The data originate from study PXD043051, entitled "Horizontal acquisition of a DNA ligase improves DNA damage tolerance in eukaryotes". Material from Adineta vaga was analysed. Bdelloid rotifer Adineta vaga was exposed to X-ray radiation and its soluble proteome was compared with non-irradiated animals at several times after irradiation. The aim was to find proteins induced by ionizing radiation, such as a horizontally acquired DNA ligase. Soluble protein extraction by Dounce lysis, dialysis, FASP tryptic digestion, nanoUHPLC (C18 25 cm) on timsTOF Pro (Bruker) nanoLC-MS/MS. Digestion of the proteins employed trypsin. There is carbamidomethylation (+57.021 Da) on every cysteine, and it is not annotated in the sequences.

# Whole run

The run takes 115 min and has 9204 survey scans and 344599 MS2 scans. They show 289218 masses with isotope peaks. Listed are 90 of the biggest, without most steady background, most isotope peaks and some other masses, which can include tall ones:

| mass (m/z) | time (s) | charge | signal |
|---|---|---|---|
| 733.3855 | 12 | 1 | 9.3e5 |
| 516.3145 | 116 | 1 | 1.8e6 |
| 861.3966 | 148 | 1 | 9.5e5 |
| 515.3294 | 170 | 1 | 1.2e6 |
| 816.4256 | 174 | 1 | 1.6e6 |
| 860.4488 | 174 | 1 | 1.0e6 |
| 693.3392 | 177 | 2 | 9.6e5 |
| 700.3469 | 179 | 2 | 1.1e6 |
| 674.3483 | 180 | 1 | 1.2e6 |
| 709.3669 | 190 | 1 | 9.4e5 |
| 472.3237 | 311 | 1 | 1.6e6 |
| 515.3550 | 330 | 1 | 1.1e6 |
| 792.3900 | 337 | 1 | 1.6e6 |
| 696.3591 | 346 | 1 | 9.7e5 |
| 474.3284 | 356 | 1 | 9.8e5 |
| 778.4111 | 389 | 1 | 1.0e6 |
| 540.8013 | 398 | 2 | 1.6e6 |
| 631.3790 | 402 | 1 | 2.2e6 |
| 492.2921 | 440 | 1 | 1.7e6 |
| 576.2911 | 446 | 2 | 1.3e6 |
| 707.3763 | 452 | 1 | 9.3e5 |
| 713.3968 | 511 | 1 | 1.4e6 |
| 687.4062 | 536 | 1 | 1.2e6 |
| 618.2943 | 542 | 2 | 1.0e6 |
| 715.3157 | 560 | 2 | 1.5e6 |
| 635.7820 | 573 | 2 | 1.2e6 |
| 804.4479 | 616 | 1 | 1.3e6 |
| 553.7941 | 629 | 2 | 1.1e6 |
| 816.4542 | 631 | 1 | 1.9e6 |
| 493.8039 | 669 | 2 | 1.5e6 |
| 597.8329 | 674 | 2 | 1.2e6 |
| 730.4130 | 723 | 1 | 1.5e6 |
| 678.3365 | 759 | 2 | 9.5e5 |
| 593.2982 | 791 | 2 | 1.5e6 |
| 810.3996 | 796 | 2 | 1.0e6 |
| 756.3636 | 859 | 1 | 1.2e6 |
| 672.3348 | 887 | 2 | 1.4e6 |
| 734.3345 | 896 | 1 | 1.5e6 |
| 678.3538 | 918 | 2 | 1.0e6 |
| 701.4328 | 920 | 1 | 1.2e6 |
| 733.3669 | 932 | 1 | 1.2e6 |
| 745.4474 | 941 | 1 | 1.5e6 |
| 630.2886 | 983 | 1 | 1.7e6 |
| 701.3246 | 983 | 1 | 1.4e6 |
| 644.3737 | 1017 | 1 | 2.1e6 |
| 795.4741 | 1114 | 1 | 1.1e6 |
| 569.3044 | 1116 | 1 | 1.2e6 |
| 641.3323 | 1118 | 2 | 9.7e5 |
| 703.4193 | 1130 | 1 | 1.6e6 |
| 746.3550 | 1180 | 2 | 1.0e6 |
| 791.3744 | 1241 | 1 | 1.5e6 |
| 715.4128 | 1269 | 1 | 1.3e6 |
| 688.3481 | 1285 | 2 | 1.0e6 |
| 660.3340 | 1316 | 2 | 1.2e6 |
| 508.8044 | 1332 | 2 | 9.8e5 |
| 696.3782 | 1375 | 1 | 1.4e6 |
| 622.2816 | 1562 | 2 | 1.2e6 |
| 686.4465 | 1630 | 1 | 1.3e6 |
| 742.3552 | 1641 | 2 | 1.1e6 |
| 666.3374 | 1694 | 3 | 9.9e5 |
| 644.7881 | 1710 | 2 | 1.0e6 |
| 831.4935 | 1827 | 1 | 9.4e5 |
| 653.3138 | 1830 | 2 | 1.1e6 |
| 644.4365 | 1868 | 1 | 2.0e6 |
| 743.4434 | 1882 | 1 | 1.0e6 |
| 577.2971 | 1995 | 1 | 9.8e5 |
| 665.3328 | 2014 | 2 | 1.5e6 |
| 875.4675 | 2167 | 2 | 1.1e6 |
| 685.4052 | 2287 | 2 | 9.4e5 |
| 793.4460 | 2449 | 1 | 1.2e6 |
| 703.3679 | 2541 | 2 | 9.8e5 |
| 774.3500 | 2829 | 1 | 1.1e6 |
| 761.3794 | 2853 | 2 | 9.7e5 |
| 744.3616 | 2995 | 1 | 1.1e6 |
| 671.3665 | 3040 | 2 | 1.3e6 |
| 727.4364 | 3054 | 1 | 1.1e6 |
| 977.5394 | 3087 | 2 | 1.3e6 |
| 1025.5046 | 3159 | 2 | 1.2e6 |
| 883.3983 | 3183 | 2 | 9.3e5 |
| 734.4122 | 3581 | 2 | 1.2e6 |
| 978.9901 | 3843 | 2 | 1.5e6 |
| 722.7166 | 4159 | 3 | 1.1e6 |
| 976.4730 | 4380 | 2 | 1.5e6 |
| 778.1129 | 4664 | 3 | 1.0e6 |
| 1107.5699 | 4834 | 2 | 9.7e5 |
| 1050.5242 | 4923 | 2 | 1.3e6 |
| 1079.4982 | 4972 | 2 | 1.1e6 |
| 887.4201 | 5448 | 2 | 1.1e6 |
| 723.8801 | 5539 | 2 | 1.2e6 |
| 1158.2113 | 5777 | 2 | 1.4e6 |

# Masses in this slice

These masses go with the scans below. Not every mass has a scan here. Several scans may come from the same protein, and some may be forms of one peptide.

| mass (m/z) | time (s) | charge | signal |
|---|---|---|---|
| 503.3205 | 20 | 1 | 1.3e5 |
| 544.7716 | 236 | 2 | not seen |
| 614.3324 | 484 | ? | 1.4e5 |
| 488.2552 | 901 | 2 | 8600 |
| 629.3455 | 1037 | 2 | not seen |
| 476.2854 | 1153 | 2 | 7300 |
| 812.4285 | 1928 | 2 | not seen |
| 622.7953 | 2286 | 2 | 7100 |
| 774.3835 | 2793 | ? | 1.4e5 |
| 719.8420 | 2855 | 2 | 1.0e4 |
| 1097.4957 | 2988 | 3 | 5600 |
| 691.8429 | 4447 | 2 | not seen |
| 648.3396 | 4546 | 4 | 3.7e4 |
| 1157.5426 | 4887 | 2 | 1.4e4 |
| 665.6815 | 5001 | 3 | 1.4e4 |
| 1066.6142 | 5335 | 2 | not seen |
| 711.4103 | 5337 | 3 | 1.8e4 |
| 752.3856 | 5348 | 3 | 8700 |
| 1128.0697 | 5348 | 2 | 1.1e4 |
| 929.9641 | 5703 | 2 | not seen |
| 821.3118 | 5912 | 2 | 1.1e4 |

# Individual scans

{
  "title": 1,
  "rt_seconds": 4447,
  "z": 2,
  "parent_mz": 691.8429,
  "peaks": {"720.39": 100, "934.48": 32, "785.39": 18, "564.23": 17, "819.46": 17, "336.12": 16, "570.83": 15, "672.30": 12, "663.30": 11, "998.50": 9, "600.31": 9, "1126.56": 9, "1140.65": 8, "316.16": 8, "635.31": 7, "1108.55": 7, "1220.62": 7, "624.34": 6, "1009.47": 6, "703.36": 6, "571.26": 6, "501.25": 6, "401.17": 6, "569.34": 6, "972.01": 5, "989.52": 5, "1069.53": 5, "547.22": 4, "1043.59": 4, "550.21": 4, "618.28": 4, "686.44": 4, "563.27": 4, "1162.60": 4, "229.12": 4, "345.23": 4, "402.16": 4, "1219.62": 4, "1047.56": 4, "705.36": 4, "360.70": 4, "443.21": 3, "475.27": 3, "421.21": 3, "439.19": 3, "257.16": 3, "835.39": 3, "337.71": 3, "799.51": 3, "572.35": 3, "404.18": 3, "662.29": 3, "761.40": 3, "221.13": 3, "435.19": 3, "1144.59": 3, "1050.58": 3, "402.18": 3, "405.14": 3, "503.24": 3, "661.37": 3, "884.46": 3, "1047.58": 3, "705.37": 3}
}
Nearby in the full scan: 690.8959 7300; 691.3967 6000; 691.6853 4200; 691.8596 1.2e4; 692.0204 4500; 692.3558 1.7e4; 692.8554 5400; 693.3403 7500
Proposed sequence: YGDLDVPMFAVR
Reliability: 0.99
Fragment assignments: internal-DL at 229.12, y(2)-NH3 at 257.16, b(3) at 336.12, y(3) at 345.23, y(6)^2 at 360.70, internal-GDLD at 401.17, y(4)-NH3 at 475.27, b(5) at 564.23, a(6) at 635.31, b(6) at 663.30, y(6)-NH3 at 703.36, y(6) at 720.39, y(7) at 819.46, y(8) at 934.48, y(9) at 1047.56, y(10)-H2O at 1144.59, y(10) at 1162.60, y(11) at 1219.62

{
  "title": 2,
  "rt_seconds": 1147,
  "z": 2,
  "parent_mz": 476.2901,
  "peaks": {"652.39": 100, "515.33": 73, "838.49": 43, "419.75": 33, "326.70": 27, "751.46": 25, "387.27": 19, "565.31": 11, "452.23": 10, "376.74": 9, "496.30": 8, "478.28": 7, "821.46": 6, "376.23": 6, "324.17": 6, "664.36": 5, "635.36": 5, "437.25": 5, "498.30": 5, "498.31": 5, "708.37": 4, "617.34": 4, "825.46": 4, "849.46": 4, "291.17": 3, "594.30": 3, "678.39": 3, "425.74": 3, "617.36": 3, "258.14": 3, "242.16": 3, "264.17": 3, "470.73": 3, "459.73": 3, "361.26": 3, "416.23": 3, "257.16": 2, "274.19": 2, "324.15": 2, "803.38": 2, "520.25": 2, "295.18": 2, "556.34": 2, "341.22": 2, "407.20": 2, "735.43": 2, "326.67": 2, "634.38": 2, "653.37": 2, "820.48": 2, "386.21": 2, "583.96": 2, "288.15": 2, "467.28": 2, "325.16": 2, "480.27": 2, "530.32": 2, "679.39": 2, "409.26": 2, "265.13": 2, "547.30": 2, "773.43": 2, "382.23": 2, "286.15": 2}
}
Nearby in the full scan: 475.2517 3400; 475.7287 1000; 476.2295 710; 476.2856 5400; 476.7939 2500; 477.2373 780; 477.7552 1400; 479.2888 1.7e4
Proposed sequence: ISVHQIVR
Reliability: 0.99
Fragment assignments: y(2)-NH3 at 257.16, y(2) at 274.19, internal-SVH at 324.17, y(5)^2 at 326.70, internal-QIV at 341.22, y(6)^2 at 376.23, y(3) at 387.27, a(4) at 409.26, y(7)^2 at 419.75, b(4) at 437.25, internal-SVHQ at 452.23, precursor-H2O^2 at 467.28, internal-VHQI at 478.28, y(4)-NH3 at 498.30, y(4) at 515.33, b(5)-H2O at 547.30, b(5) at 565.31, y(5)-NH3 at 635.36, y(5) at 652.39, b(6) at 678.39, y(6) at 751.46, y(7)-H2O at 820.48, y(7)-NH3 at 821.46, y(7) at 838.49

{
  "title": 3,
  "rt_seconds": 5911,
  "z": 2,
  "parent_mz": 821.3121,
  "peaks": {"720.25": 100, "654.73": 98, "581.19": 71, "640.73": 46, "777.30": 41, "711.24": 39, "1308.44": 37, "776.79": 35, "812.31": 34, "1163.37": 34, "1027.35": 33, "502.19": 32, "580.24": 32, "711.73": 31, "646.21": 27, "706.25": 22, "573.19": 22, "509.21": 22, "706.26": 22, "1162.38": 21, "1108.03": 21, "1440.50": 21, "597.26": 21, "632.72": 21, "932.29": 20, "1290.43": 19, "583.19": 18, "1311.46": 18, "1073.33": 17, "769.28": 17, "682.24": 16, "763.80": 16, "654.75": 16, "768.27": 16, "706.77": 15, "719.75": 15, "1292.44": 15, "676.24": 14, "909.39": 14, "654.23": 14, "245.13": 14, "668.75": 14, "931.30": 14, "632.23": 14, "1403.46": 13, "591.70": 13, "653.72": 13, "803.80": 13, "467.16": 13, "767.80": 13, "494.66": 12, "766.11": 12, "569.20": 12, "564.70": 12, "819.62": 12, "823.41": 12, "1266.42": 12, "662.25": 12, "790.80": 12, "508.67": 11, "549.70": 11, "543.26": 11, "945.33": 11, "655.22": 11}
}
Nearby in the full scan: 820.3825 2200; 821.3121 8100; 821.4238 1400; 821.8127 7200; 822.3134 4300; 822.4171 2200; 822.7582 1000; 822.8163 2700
Proposed sequence: no confident match

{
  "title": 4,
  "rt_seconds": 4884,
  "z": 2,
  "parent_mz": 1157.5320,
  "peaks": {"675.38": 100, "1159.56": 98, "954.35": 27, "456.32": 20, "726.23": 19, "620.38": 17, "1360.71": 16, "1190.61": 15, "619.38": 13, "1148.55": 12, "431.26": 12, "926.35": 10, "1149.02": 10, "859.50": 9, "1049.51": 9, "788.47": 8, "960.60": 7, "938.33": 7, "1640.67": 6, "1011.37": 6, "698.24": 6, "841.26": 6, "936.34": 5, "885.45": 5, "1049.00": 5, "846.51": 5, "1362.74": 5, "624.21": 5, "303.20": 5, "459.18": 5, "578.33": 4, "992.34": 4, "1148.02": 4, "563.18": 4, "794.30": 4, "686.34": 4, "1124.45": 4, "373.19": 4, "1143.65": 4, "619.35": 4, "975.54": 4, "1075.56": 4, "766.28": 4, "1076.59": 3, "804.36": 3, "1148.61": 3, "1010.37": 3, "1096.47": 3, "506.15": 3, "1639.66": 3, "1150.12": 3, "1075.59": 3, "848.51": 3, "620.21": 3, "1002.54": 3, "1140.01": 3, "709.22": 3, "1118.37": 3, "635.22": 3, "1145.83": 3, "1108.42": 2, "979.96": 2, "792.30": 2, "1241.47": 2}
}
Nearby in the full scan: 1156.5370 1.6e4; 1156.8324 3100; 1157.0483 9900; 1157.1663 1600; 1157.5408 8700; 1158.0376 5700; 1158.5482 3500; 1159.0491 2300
Proposed sequence: GCCQGYDIGLDTDALPFGAVGK
Reliability: 0.99
Fragment assignments: y(3) at 303.20, y(5) at 431.26, b(4) at 506.15, b(5) at 563.18, y(6) at 578.33, y(7) at 675.38, a(6) at 698.24, b(6)-NH3 at 709.22, b(6) at 726.23, y(8) at 788.47, b(7) at 841.26, y(9) at 859.50, a(8) at 926.35, b(8)-H2O at 936.34, b(8) at 954.35, b(9) at 1011.37, y(20)^2 at 1049.00, y(20)^2 13C at 1049.51, y(11) at 1075.59, y(11) 13C at 1076.59, b(10) at 1124.45, precursor-NH3^2 at 1149.02, y(12) at 1190.61, y(14) at 1360.71, b(15) at 1639.66

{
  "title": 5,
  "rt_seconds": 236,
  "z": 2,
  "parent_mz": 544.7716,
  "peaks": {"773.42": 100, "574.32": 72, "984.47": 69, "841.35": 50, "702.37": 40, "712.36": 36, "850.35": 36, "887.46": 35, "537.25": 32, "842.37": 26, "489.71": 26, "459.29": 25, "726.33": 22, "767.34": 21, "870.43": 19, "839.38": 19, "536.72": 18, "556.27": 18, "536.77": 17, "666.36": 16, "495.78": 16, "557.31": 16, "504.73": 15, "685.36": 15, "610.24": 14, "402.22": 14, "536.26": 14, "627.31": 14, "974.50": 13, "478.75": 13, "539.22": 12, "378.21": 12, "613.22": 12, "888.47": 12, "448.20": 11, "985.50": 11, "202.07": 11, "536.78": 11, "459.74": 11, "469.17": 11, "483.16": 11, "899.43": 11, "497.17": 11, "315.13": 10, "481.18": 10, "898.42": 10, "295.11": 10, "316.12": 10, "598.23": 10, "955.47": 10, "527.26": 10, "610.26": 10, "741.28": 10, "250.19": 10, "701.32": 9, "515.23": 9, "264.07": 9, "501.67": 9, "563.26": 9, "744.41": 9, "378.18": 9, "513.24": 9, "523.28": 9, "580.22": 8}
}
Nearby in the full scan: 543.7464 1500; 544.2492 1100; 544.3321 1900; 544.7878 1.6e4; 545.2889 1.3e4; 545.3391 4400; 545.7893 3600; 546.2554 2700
Proposed sequence: NSNAQDQLAK
Reliability: 0.99
Fragment assignments: internal-AQD at 315.13, b(3) at 316.12, y(7)-H2O^2 at 378.21, y(4) at 459.29, y(9)-H2O^2 at 478.75, b(5) at 515.23, precursor-NH3^2 at 536.26, precursor-NH3^2 13C at 536.77, y(5) at 574.32, b(6)-NH3 at 613.22, y(6)-NH3 at 685.36, y(6) at 702.37, b(7)-NH3 at 741.28, y(7) at 773.42, y(8)-NH3 at 870.43, y(8) at 887.46, y(9) at 974.50

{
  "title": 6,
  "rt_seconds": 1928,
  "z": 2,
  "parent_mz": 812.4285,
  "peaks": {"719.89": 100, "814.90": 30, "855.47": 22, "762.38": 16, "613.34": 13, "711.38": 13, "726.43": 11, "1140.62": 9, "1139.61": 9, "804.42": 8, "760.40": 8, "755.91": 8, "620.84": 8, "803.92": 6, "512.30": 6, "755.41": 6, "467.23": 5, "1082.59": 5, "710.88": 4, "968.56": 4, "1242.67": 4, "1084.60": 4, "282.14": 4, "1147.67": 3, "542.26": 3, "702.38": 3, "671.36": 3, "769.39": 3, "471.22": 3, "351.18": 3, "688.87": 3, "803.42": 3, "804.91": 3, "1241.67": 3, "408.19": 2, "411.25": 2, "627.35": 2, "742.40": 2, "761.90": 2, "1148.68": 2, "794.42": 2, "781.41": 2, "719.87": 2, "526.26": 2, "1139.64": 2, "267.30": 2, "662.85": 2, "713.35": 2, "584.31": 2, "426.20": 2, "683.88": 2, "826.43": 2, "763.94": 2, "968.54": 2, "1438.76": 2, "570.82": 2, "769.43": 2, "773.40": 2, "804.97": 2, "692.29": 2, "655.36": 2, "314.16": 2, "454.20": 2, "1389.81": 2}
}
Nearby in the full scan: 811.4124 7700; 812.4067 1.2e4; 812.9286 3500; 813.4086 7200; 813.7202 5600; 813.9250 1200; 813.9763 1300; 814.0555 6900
Proposed sequence: NAPTTGNIELTTHVR
Reliability: 0.99
Fragment assignments: y(3) at 411.25, b(5)-H2O at 467.23, internal-PTTGN at 471.22, y(4) at 512.30, b(6) at 542.26, internal-PTTGNI at 584.31, y(5) at 613.34, y(11)^2 at 620.84, y(12)-NH3^2 at 662.85, y(12)^2 at 671.36, y(13)-H2O^2 at 710.88, y(13)-NH3^2 at 711.38, y(13)^2 at 719.89, y(6) at 726.43, y(14)^2 at 755.41, y(14)^2 13C at 755.91, b(8) at 769.39, precursor-H2O^2 at 803.42, precursor-NH3^2 at 803.92, precursor-NH3^2 13C at 804.42, y(7) at 855.47, y(8) at 968.56, y(9) at 1082.59, y(10) at 1139.61, y(10) 13C at 1140.62, y(13) at 1438.76

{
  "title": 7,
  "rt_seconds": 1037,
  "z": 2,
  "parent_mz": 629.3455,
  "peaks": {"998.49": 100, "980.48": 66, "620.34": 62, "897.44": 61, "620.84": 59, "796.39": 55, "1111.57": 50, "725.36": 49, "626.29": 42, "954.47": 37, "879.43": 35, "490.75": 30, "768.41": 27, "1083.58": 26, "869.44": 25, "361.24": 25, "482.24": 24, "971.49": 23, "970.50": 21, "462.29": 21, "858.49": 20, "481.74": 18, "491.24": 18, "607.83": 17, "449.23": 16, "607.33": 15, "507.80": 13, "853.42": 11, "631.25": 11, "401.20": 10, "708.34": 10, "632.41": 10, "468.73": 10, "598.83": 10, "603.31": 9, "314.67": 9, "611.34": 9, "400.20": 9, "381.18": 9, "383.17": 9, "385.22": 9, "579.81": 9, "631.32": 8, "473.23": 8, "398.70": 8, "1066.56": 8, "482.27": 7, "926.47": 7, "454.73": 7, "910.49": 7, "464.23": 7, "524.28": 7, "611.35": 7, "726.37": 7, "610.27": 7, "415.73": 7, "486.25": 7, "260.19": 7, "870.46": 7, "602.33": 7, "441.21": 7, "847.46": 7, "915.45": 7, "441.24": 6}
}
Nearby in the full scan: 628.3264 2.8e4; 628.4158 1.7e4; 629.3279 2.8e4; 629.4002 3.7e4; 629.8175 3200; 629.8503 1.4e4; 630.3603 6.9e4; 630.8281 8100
Proposed sequence: QDRPEVATTIK
Reliability: 0.99
Fragment assignments: y(2) at 260.19, y(3) at 361.24, b(3)-NH3 at 383.17, b(7)^2 at 398.70, b(3) at 400.20, b(8)^2 at 449.23, y(4) at 462.29, internal-RPEV at 482.27, b(9)-H2O^2 at 490.75, b(9)-NH3^2 at 491.24, y(9)^2 at 507.80, precursor-H2O^2 at 620.34, precursor-NH3^2 at 620.84, b(5) at 626.29, y(6) at 632.41, b(6)-NH3 at 708.34, b(6) at 725.36, b(7) at 796.39, y(8) at 858.49, a(8) at 869.44, b(8)-H2O at 879.43, b(8) at 897.44, a(9) at 970.50, b(9)-H2O at 980.48, b(9) at 998.49, a(10) at 1083.58, b(10) at 1111.57

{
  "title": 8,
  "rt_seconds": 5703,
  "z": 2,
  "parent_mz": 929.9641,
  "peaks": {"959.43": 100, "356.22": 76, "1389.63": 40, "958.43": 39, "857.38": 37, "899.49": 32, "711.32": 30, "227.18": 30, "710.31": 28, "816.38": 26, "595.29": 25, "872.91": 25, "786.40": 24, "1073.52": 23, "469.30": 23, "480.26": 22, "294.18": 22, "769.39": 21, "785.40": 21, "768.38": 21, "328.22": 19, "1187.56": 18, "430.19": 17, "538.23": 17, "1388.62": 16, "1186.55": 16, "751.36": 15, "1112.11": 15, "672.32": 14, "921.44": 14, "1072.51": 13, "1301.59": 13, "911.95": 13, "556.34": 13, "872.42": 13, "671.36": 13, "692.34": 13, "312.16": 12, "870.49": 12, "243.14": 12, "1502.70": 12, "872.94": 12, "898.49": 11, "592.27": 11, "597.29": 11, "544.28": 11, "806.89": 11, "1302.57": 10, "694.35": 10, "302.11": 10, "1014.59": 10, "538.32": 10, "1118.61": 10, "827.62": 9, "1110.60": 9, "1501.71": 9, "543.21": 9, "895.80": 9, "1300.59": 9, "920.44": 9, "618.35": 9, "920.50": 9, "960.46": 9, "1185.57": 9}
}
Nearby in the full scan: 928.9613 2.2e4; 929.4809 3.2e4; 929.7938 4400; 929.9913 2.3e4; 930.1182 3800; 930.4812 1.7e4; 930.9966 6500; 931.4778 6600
Proposed sequence: ILEITDTLTFDDWFK selected as M+2
Reliability: 0.90
Fragment assignments: b(2) at 227.18, y(2) at 294.18, a(3) at 328.22, b(3) at 356.22, b(4) at 469.30, y(3) at 480.26, y(4) at 595.29, y(5) at 710.31, y(5) 13C at 711.32, y(12)^2 at 751.36, y(13)-H2O^2 at 806.89, y(6) at 857.38, y(14)^2 at 872.42, precursor-NH3^2 at 920.44, y(7) at 958.43, y(7) 13C at 959.43, y(11) at 1388.62, y(11) 13C at 1389.63, y(12) at 1501.71

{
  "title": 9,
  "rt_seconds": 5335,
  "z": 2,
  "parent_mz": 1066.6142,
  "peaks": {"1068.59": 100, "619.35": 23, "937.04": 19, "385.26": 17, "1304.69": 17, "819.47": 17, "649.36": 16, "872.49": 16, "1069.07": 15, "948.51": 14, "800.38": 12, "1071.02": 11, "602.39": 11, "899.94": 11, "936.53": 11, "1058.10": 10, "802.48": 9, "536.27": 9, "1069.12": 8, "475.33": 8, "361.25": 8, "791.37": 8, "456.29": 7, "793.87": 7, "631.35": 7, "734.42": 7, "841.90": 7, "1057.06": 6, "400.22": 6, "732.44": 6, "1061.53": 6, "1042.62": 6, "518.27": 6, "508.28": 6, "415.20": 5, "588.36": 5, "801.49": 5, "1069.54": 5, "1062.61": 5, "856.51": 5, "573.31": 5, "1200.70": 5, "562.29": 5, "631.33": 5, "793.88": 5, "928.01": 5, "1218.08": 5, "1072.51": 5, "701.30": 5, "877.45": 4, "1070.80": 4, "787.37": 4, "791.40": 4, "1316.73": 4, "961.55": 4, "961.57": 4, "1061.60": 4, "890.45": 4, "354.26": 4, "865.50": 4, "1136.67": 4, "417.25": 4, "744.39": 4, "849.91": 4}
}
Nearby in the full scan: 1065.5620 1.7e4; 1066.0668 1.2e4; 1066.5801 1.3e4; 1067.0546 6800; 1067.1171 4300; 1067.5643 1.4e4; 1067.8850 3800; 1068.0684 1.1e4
Proposed sequence: FLKPTFNIEQLAQQLTLK
Reliability: 0.90
Fragment assignments: y(3) at 361.25, y(5) at 602.39, b(6) at 734.42, y(7) at 801.49, y(15)^2 at 872.49, b(16)-H2O^2 at 928.01, y(16)^2 at 936.53, y(16)^2 13C at 937.04, b(8) at 961.55, y(9) at 1042.62, precursor-NH3^2 at 1058.10

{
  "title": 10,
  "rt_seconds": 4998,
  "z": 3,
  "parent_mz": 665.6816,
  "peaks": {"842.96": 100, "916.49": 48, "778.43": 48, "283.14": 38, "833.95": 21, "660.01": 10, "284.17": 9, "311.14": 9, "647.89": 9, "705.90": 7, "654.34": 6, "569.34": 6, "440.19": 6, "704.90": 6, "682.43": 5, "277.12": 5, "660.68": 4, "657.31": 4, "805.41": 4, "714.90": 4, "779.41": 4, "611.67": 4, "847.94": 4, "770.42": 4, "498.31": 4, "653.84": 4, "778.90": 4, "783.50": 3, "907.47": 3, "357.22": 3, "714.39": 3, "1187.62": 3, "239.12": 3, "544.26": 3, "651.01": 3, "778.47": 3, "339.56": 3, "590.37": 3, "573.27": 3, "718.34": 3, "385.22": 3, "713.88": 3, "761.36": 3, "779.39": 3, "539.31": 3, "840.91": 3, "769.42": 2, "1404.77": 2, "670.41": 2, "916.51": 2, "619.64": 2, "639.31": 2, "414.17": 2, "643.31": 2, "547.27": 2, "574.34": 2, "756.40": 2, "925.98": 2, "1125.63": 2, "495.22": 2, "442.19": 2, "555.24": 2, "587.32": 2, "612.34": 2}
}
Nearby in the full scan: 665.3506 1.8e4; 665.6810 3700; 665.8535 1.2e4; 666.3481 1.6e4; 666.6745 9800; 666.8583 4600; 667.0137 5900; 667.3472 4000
Proposed sequence: YFEFDNIRDILALTHK
Reliability: 0.99
Fragment assignments: internal-FE at 277.12, a(2) at 283.14, y(2) at 284.17, b(2) at 311.14, y(3) at 385.22, b(3) at 440.19, y(4) at 498.31, y(5) at 569.34, y(10)^2 at 590.37, b(10)^2 at 657.31, precursor-NH3^3 at 660.01, y(6) at 682.43, y(12)^2 at 704.90, y(13)-H2O^2 at 769.42, y(13)^2 at 778.43, y(7)-NH3 at 778.47, y(14)-H2O^2 at 833.95, y(14)^2 at 842.96, y(15)-H2O^2 at 907.47, y(15)^2 at 916.49

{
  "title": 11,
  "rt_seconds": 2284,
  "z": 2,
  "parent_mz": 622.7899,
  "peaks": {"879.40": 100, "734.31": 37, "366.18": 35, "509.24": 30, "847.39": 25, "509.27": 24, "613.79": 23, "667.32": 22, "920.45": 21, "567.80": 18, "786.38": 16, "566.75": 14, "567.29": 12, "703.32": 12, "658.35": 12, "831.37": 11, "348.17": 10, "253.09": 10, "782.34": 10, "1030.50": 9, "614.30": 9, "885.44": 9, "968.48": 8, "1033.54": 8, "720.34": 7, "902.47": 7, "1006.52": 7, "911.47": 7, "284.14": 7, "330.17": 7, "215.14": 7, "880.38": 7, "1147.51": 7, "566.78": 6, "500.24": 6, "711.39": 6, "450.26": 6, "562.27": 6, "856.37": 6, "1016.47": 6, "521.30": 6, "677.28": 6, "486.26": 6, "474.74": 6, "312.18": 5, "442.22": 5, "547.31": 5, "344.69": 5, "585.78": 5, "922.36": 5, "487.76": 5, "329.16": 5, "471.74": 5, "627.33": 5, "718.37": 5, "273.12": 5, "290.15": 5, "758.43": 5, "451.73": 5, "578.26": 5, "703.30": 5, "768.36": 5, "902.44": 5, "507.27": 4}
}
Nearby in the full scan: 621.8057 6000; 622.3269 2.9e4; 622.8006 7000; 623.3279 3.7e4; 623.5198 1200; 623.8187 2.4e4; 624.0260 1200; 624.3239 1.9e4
Proposed sequence: IDHPDFMVDR
Reliability: 0.99
Fragment assignments: y(2)-NH3 at 273.12, y(2) at 290.15, b(3)-H2O at 348.17, b(3) at 366.18, b(5) at 578.26, precursor-H2O^2 at 613.79, y(5) at 667.32, y(6) at 782.34, b(7) at 856.37, y(7) at 879.40, y(8) at 1016.47

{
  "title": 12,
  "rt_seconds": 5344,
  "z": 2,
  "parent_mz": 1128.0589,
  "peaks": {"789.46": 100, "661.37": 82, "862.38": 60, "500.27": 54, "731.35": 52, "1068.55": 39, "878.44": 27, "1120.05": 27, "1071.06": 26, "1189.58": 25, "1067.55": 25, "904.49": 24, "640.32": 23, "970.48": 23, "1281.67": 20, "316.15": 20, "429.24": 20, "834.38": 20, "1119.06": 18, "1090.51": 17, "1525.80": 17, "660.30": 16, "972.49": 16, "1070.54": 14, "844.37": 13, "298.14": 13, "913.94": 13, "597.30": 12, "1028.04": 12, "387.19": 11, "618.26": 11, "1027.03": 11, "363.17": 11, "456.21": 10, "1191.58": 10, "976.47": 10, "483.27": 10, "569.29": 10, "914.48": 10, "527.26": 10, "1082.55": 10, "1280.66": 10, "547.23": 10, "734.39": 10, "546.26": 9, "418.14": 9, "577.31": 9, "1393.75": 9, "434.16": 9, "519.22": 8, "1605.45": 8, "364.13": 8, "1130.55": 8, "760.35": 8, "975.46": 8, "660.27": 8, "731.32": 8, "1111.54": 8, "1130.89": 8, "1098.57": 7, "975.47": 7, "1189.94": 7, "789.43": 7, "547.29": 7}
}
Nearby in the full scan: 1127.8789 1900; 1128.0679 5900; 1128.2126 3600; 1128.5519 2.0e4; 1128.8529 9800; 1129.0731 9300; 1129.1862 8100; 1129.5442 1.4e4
Proposed sequence: DSLLACAMLNVYDKPFLER
Reliability: 0.99
Fragment assignments: b(3)-H2O at 298.14, b(3) at 316.15, b(4) at 429.24, internal-ACAM at 434.16, b(5) at 500.27, y(4)-NH3 at 547.29, b(6) at 660.30, y(5) at 661.37, b(7) at 731.35, y(6) at 789.46, a(8) at 834.38, b(8)-H2O at 844.37, b(8) at 862.38, y(14)^2 at 878.44, y(7) at 904.49, y(15)^2 at 913.94, y(16)^2 at 970.48, b(9) at 975.46, b(17)^2 at 976.47, y(17)^2 at 1027.03, y(8) at 1067.55, y(18)^2 at 1070.54, precursor-H2O^2 at 1119.06, y(10) at 1280.66, y(11) at 1393.75

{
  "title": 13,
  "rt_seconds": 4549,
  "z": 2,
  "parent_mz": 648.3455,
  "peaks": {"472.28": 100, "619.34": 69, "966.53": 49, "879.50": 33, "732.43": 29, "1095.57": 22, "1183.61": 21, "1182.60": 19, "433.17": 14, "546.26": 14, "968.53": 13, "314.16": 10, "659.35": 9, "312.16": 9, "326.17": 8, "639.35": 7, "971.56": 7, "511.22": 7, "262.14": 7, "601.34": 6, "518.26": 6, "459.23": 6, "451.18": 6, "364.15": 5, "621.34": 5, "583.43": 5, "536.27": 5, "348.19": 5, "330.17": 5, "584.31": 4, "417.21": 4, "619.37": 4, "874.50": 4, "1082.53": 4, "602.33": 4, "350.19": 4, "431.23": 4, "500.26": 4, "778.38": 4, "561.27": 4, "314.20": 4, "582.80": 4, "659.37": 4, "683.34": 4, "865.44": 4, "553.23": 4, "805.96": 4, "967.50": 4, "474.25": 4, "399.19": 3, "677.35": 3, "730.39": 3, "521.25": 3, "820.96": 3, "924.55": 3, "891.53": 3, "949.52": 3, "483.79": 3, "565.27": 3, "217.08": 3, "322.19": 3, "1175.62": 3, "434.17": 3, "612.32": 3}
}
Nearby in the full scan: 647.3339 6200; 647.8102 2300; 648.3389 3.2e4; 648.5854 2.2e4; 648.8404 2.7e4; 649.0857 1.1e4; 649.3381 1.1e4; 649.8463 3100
Proposed sequence: not identified

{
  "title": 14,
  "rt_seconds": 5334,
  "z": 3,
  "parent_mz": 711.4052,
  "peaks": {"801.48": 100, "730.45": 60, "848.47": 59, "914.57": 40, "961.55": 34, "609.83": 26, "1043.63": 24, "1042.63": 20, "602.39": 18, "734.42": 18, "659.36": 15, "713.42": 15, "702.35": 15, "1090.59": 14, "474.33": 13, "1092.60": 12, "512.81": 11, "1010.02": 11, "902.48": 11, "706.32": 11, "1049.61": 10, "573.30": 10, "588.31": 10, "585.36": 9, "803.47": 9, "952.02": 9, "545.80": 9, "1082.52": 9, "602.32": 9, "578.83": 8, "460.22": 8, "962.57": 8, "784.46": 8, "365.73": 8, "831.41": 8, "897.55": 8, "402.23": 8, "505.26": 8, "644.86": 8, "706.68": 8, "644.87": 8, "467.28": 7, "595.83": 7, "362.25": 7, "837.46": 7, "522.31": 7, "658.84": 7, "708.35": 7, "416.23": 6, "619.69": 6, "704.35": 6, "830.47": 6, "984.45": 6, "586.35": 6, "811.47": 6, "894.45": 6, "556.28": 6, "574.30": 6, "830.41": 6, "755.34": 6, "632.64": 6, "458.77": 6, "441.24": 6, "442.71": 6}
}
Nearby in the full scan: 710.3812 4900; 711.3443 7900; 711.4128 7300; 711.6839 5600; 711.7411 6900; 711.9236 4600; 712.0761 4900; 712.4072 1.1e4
Same neutral mass as scan 9, in a different charge state and at about the same time. Recurring here: scan 9's b(6), b(8), y(5), y(7) and y(9).
Proposed sequence: FLKPTFNIEQLAQQLTLK
Reliability: 0.99
Fragment assignments: y(6)^2 at 365.73, b(7)-NH3^2 at 416.23, internal-QLAQ at 441.24, internal-PTFN at 460.22, y(4) at 474.33, y(9)-H2O^2 at 512.81, b(9)^2 at 545.80, internal-PTFNI at 573.30, y(5)-NH3 at 585.36, y(5) at 602.39, b(10)^2 at 609.83, internal-PTFNIE at 702.35, y(6)-NH3 at 713.42, y(6) at 730.45, b(6) at 734.42, y(7)-NH3 at 784.46, y(7) at 801.48, b(7)-H2O at 830.47, b(7) at 848.47, y(8) at 914.57, b(8) at 961.55, y(9) at 1042.63, y(9) 13C at 1043.63, b(9) at 1090.59

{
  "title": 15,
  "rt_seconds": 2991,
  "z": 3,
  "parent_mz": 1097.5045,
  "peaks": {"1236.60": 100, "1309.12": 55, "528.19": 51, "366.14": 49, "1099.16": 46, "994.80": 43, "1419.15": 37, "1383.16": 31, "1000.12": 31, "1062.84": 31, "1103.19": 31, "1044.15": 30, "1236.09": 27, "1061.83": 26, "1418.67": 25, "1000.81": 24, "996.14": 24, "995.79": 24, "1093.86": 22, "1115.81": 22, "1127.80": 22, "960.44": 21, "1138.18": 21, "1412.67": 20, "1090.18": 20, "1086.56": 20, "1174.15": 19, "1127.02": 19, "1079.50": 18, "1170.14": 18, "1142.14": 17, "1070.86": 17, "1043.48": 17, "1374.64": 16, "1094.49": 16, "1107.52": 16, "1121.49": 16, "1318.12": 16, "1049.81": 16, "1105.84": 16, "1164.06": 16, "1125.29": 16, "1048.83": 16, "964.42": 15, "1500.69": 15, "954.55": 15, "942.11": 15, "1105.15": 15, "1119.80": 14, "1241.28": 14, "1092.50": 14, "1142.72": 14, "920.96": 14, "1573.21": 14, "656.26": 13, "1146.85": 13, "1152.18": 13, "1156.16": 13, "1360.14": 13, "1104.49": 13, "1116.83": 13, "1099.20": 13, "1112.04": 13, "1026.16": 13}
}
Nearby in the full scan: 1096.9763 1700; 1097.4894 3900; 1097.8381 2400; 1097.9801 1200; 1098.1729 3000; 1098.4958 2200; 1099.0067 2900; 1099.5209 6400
Proposed sequence: no reliable match

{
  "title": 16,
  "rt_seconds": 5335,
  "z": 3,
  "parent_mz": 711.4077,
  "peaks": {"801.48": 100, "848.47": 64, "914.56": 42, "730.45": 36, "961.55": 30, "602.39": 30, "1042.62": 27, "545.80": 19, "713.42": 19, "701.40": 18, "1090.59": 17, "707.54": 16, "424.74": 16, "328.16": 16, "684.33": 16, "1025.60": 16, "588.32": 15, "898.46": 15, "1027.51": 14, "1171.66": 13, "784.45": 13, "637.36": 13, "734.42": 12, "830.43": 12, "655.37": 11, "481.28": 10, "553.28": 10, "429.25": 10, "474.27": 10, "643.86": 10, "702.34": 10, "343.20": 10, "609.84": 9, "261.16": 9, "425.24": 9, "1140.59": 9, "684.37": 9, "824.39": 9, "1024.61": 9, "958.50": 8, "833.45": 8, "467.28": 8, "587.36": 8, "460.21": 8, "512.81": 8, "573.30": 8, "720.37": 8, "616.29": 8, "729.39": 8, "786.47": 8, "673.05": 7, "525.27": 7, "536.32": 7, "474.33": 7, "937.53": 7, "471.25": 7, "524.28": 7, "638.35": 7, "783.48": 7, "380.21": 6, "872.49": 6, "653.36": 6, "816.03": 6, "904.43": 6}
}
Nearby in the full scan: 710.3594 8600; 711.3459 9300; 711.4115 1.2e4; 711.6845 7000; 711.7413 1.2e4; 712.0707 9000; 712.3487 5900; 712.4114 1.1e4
Same precursor as scan 14 and at about the same time. Recurring here: that scan's b(9)^2, b(10)^2, y(4), y(5), y(6), y(7), y(8) and y(9).
Proposed sequence: FLKPTFNIEQLAQQLTLK
Reliability: 0.99
Fragment assignments: b(2) at 261.16, internal-AQQ at 328.16, internal-QLT at 343.20, b(7)^2 at 424.74, internal-KPTF at 474.27, y(4) at 474.33, b(8)^2 at 481.28, y(9)-H2O^2 at 512.81, b(9)^2 at 545.80, b(5) at 587.36, y(5) at 602.39, b(10)^2 at 609.84, internal-PTFNIE at 702.34, y(6)-NH3 at 713.42, y(6) at 730.45, b(6) at 734.42, y(7)-H2O at 783.48, y(7)-NH3 at 784.45, y(7) at 801.48, b(7) at 848.47, y(15)^2 at 872.49, y(8) at 914.56, b(8) at 961.55, y(9)-H2O at 1024.61, y(9)-NH3 at 1025.60, y(9) at 1042.62, b(9) at 1090.59, y(10) at 1171.66

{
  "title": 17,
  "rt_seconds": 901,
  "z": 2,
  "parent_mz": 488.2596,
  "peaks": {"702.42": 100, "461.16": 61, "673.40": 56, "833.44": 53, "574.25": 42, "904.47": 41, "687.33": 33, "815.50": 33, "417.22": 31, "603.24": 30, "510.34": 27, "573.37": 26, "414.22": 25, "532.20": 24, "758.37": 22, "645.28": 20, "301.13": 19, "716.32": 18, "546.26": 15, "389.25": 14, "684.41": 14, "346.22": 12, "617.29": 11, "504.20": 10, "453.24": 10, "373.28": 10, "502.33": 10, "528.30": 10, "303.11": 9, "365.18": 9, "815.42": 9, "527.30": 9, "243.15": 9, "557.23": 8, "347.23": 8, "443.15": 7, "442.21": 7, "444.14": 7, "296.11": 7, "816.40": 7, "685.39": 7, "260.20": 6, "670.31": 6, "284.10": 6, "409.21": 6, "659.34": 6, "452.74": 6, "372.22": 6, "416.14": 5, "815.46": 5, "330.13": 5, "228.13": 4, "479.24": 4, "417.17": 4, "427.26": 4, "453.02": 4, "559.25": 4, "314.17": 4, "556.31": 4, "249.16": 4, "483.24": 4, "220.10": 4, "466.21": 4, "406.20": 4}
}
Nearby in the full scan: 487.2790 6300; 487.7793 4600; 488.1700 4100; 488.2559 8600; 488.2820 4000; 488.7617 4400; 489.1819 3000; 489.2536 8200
Proposed sequence: AACYHLLK
Reliability: 0.99
Fragment assignments: y(2) at 260.20, b(3) at 303.11, y(3) at 373.28, b(7)-H2O^2 at 406.20, internal-YHL at 414.22, y(6)^2 at 417.22, y(7)^2 at 452.74, internal-CYH at 461.16, y(4) at 510.34, internal-YHLL at 527.30, internal-ACYH at 532.20, internal-CYHL at 574.25, b(5) at 603.24, y(5) at 673.40, b(6) at 716.32, y(6)-NH3 at 816.40, y(6) at 833.44, y(7) at 904.47

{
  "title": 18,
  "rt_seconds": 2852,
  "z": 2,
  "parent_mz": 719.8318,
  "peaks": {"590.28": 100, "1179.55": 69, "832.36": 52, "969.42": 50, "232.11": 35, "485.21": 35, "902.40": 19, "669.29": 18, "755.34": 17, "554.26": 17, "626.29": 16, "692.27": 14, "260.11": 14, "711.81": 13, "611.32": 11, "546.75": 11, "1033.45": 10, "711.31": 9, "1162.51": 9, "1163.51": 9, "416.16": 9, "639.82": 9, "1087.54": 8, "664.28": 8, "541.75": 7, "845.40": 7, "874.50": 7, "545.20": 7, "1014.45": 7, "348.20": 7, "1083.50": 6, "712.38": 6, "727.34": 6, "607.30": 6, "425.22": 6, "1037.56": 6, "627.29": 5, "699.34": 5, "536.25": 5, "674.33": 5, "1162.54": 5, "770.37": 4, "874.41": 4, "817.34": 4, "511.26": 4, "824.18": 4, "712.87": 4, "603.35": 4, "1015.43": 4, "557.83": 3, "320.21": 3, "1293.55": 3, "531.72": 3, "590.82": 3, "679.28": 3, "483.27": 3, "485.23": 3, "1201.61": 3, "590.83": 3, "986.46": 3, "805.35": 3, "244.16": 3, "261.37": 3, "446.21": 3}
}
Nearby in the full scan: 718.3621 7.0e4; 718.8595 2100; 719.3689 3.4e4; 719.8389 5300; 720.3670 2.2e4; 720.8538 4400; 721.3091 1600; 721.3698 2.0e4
Proposed sequence: CVPIHYDEFMK
Reliability: 0.99
Fragment assignments: a(2) at 232.11, b(2) at 260.11, internal-PIH at 348.20, internal-HYD at 416.16, y(3) at 425.22, y(7)^2 at 485.21, internal-PIHY at 511.26, y(4)-H2O at 536.25, y(8)^2 at 541.75, internal-HYDE at 545.20, y(4) at 554.26, y(9)^2 at 590.28, b(5) at 607.30, internal-PIHYD at 626.29, y(10)^2 at 639.82, y(5) at 669.29, precursor-NH3^2 at 711.31, precursor-NH3^2 13C at 711.81, internal-PIHYDE at 755.34, b(6) at 770.37, y(6) at 832.36, y(7) at 969.42, b(8) at 1014.45, y(9) at 1179.55

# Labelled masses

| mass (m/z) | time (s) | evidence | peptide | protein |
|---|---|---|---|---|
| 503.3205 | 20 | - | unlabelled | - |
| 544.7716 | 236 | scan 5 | NSNAQDQLAK | RAP domain-containing protein (A0A814R9V9) |
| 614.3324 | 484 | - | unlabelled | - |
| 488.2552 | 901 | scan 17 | AACYHLLK | RAP domain-containing protein (A0A814R9V9) |
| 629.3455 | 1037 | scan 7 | QDRPEVATTIK | MSP domain-containing protein (A0A813P332) |
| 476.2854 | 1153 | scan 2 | ISVHQIVR | RAP domain-containing protein (A0A814R9V9) |
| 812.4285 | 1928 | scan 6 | NAPTTGNIELTTHVR | MSP domain-containing protein (A0A813P332) |
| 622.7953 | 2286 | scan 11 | IDHPDFMVDR | MSP domain-containing protein (A0A813P332) |
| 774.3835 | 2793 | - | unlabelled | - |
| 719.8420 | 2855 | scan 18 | CVPIHYDEFMK | RAP domain-containing protein (A0A814R9V9) |
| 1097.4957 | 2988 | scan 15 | unlabelled | - |
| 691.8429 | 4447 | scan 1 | YGDLDVPMFAVR | MSP domain-containing protein (A0A813P332) |
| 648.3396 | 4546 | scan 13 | unlabelled | - |
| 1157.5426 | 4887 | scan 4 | GCCQGYDIGLDTDALPFGAVGK | MSP domain-containing protein (A0A813P332) |
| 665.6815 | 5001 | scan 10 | YFEFDNIRDILALTHK | RAP domain-containing protein (A0A814R9V9) |
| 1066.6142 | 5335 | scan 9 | FLKPTFNIEQLAQQLTLK | RAP domain-containing protein (A0A814R9V9) |
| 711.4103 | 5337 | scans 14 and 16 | FLKPTFNIEQLAQQLTLK | RAP domain-containing protein (A0A814R9V9) |
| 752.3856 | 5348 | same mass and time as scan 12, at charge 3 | DSLLACAMLNVYDKPFLER | a variant or close relative of RAP domain-containing protein (A0A814R9V9) |
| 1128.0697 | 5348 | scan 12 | DSLLACAMLNVYDKPFLER | a variant or close relative of RAP domain-containing protein (A0A814R9V9) |
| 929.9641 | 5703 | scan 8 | ILEITDTLTFDDWFK selected as M+2 | RAP domain-containing protein (A0A814R9V9) |
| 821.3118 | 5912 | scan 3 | unlabelled | - |

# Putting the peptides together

- Scans 1, 4, 6, 7 and 11: 5 peptides of MSP domain-containing protein (EDS130_LOCUS1949, A0A813P332, Adineta ricciae). These scans cover residues 4631-4664, 4888-4898, 4954-4968 and 5086-5095 of its 5252 residues.
- Scans 2, 5, 8, 9, 10, 12, 14, 16, 17 and 18: 8 peptides of RAP domain-containing protein (EDS130_LOCUS21556, A0A814R9V9, Adineta ricciae) or of its close relatives.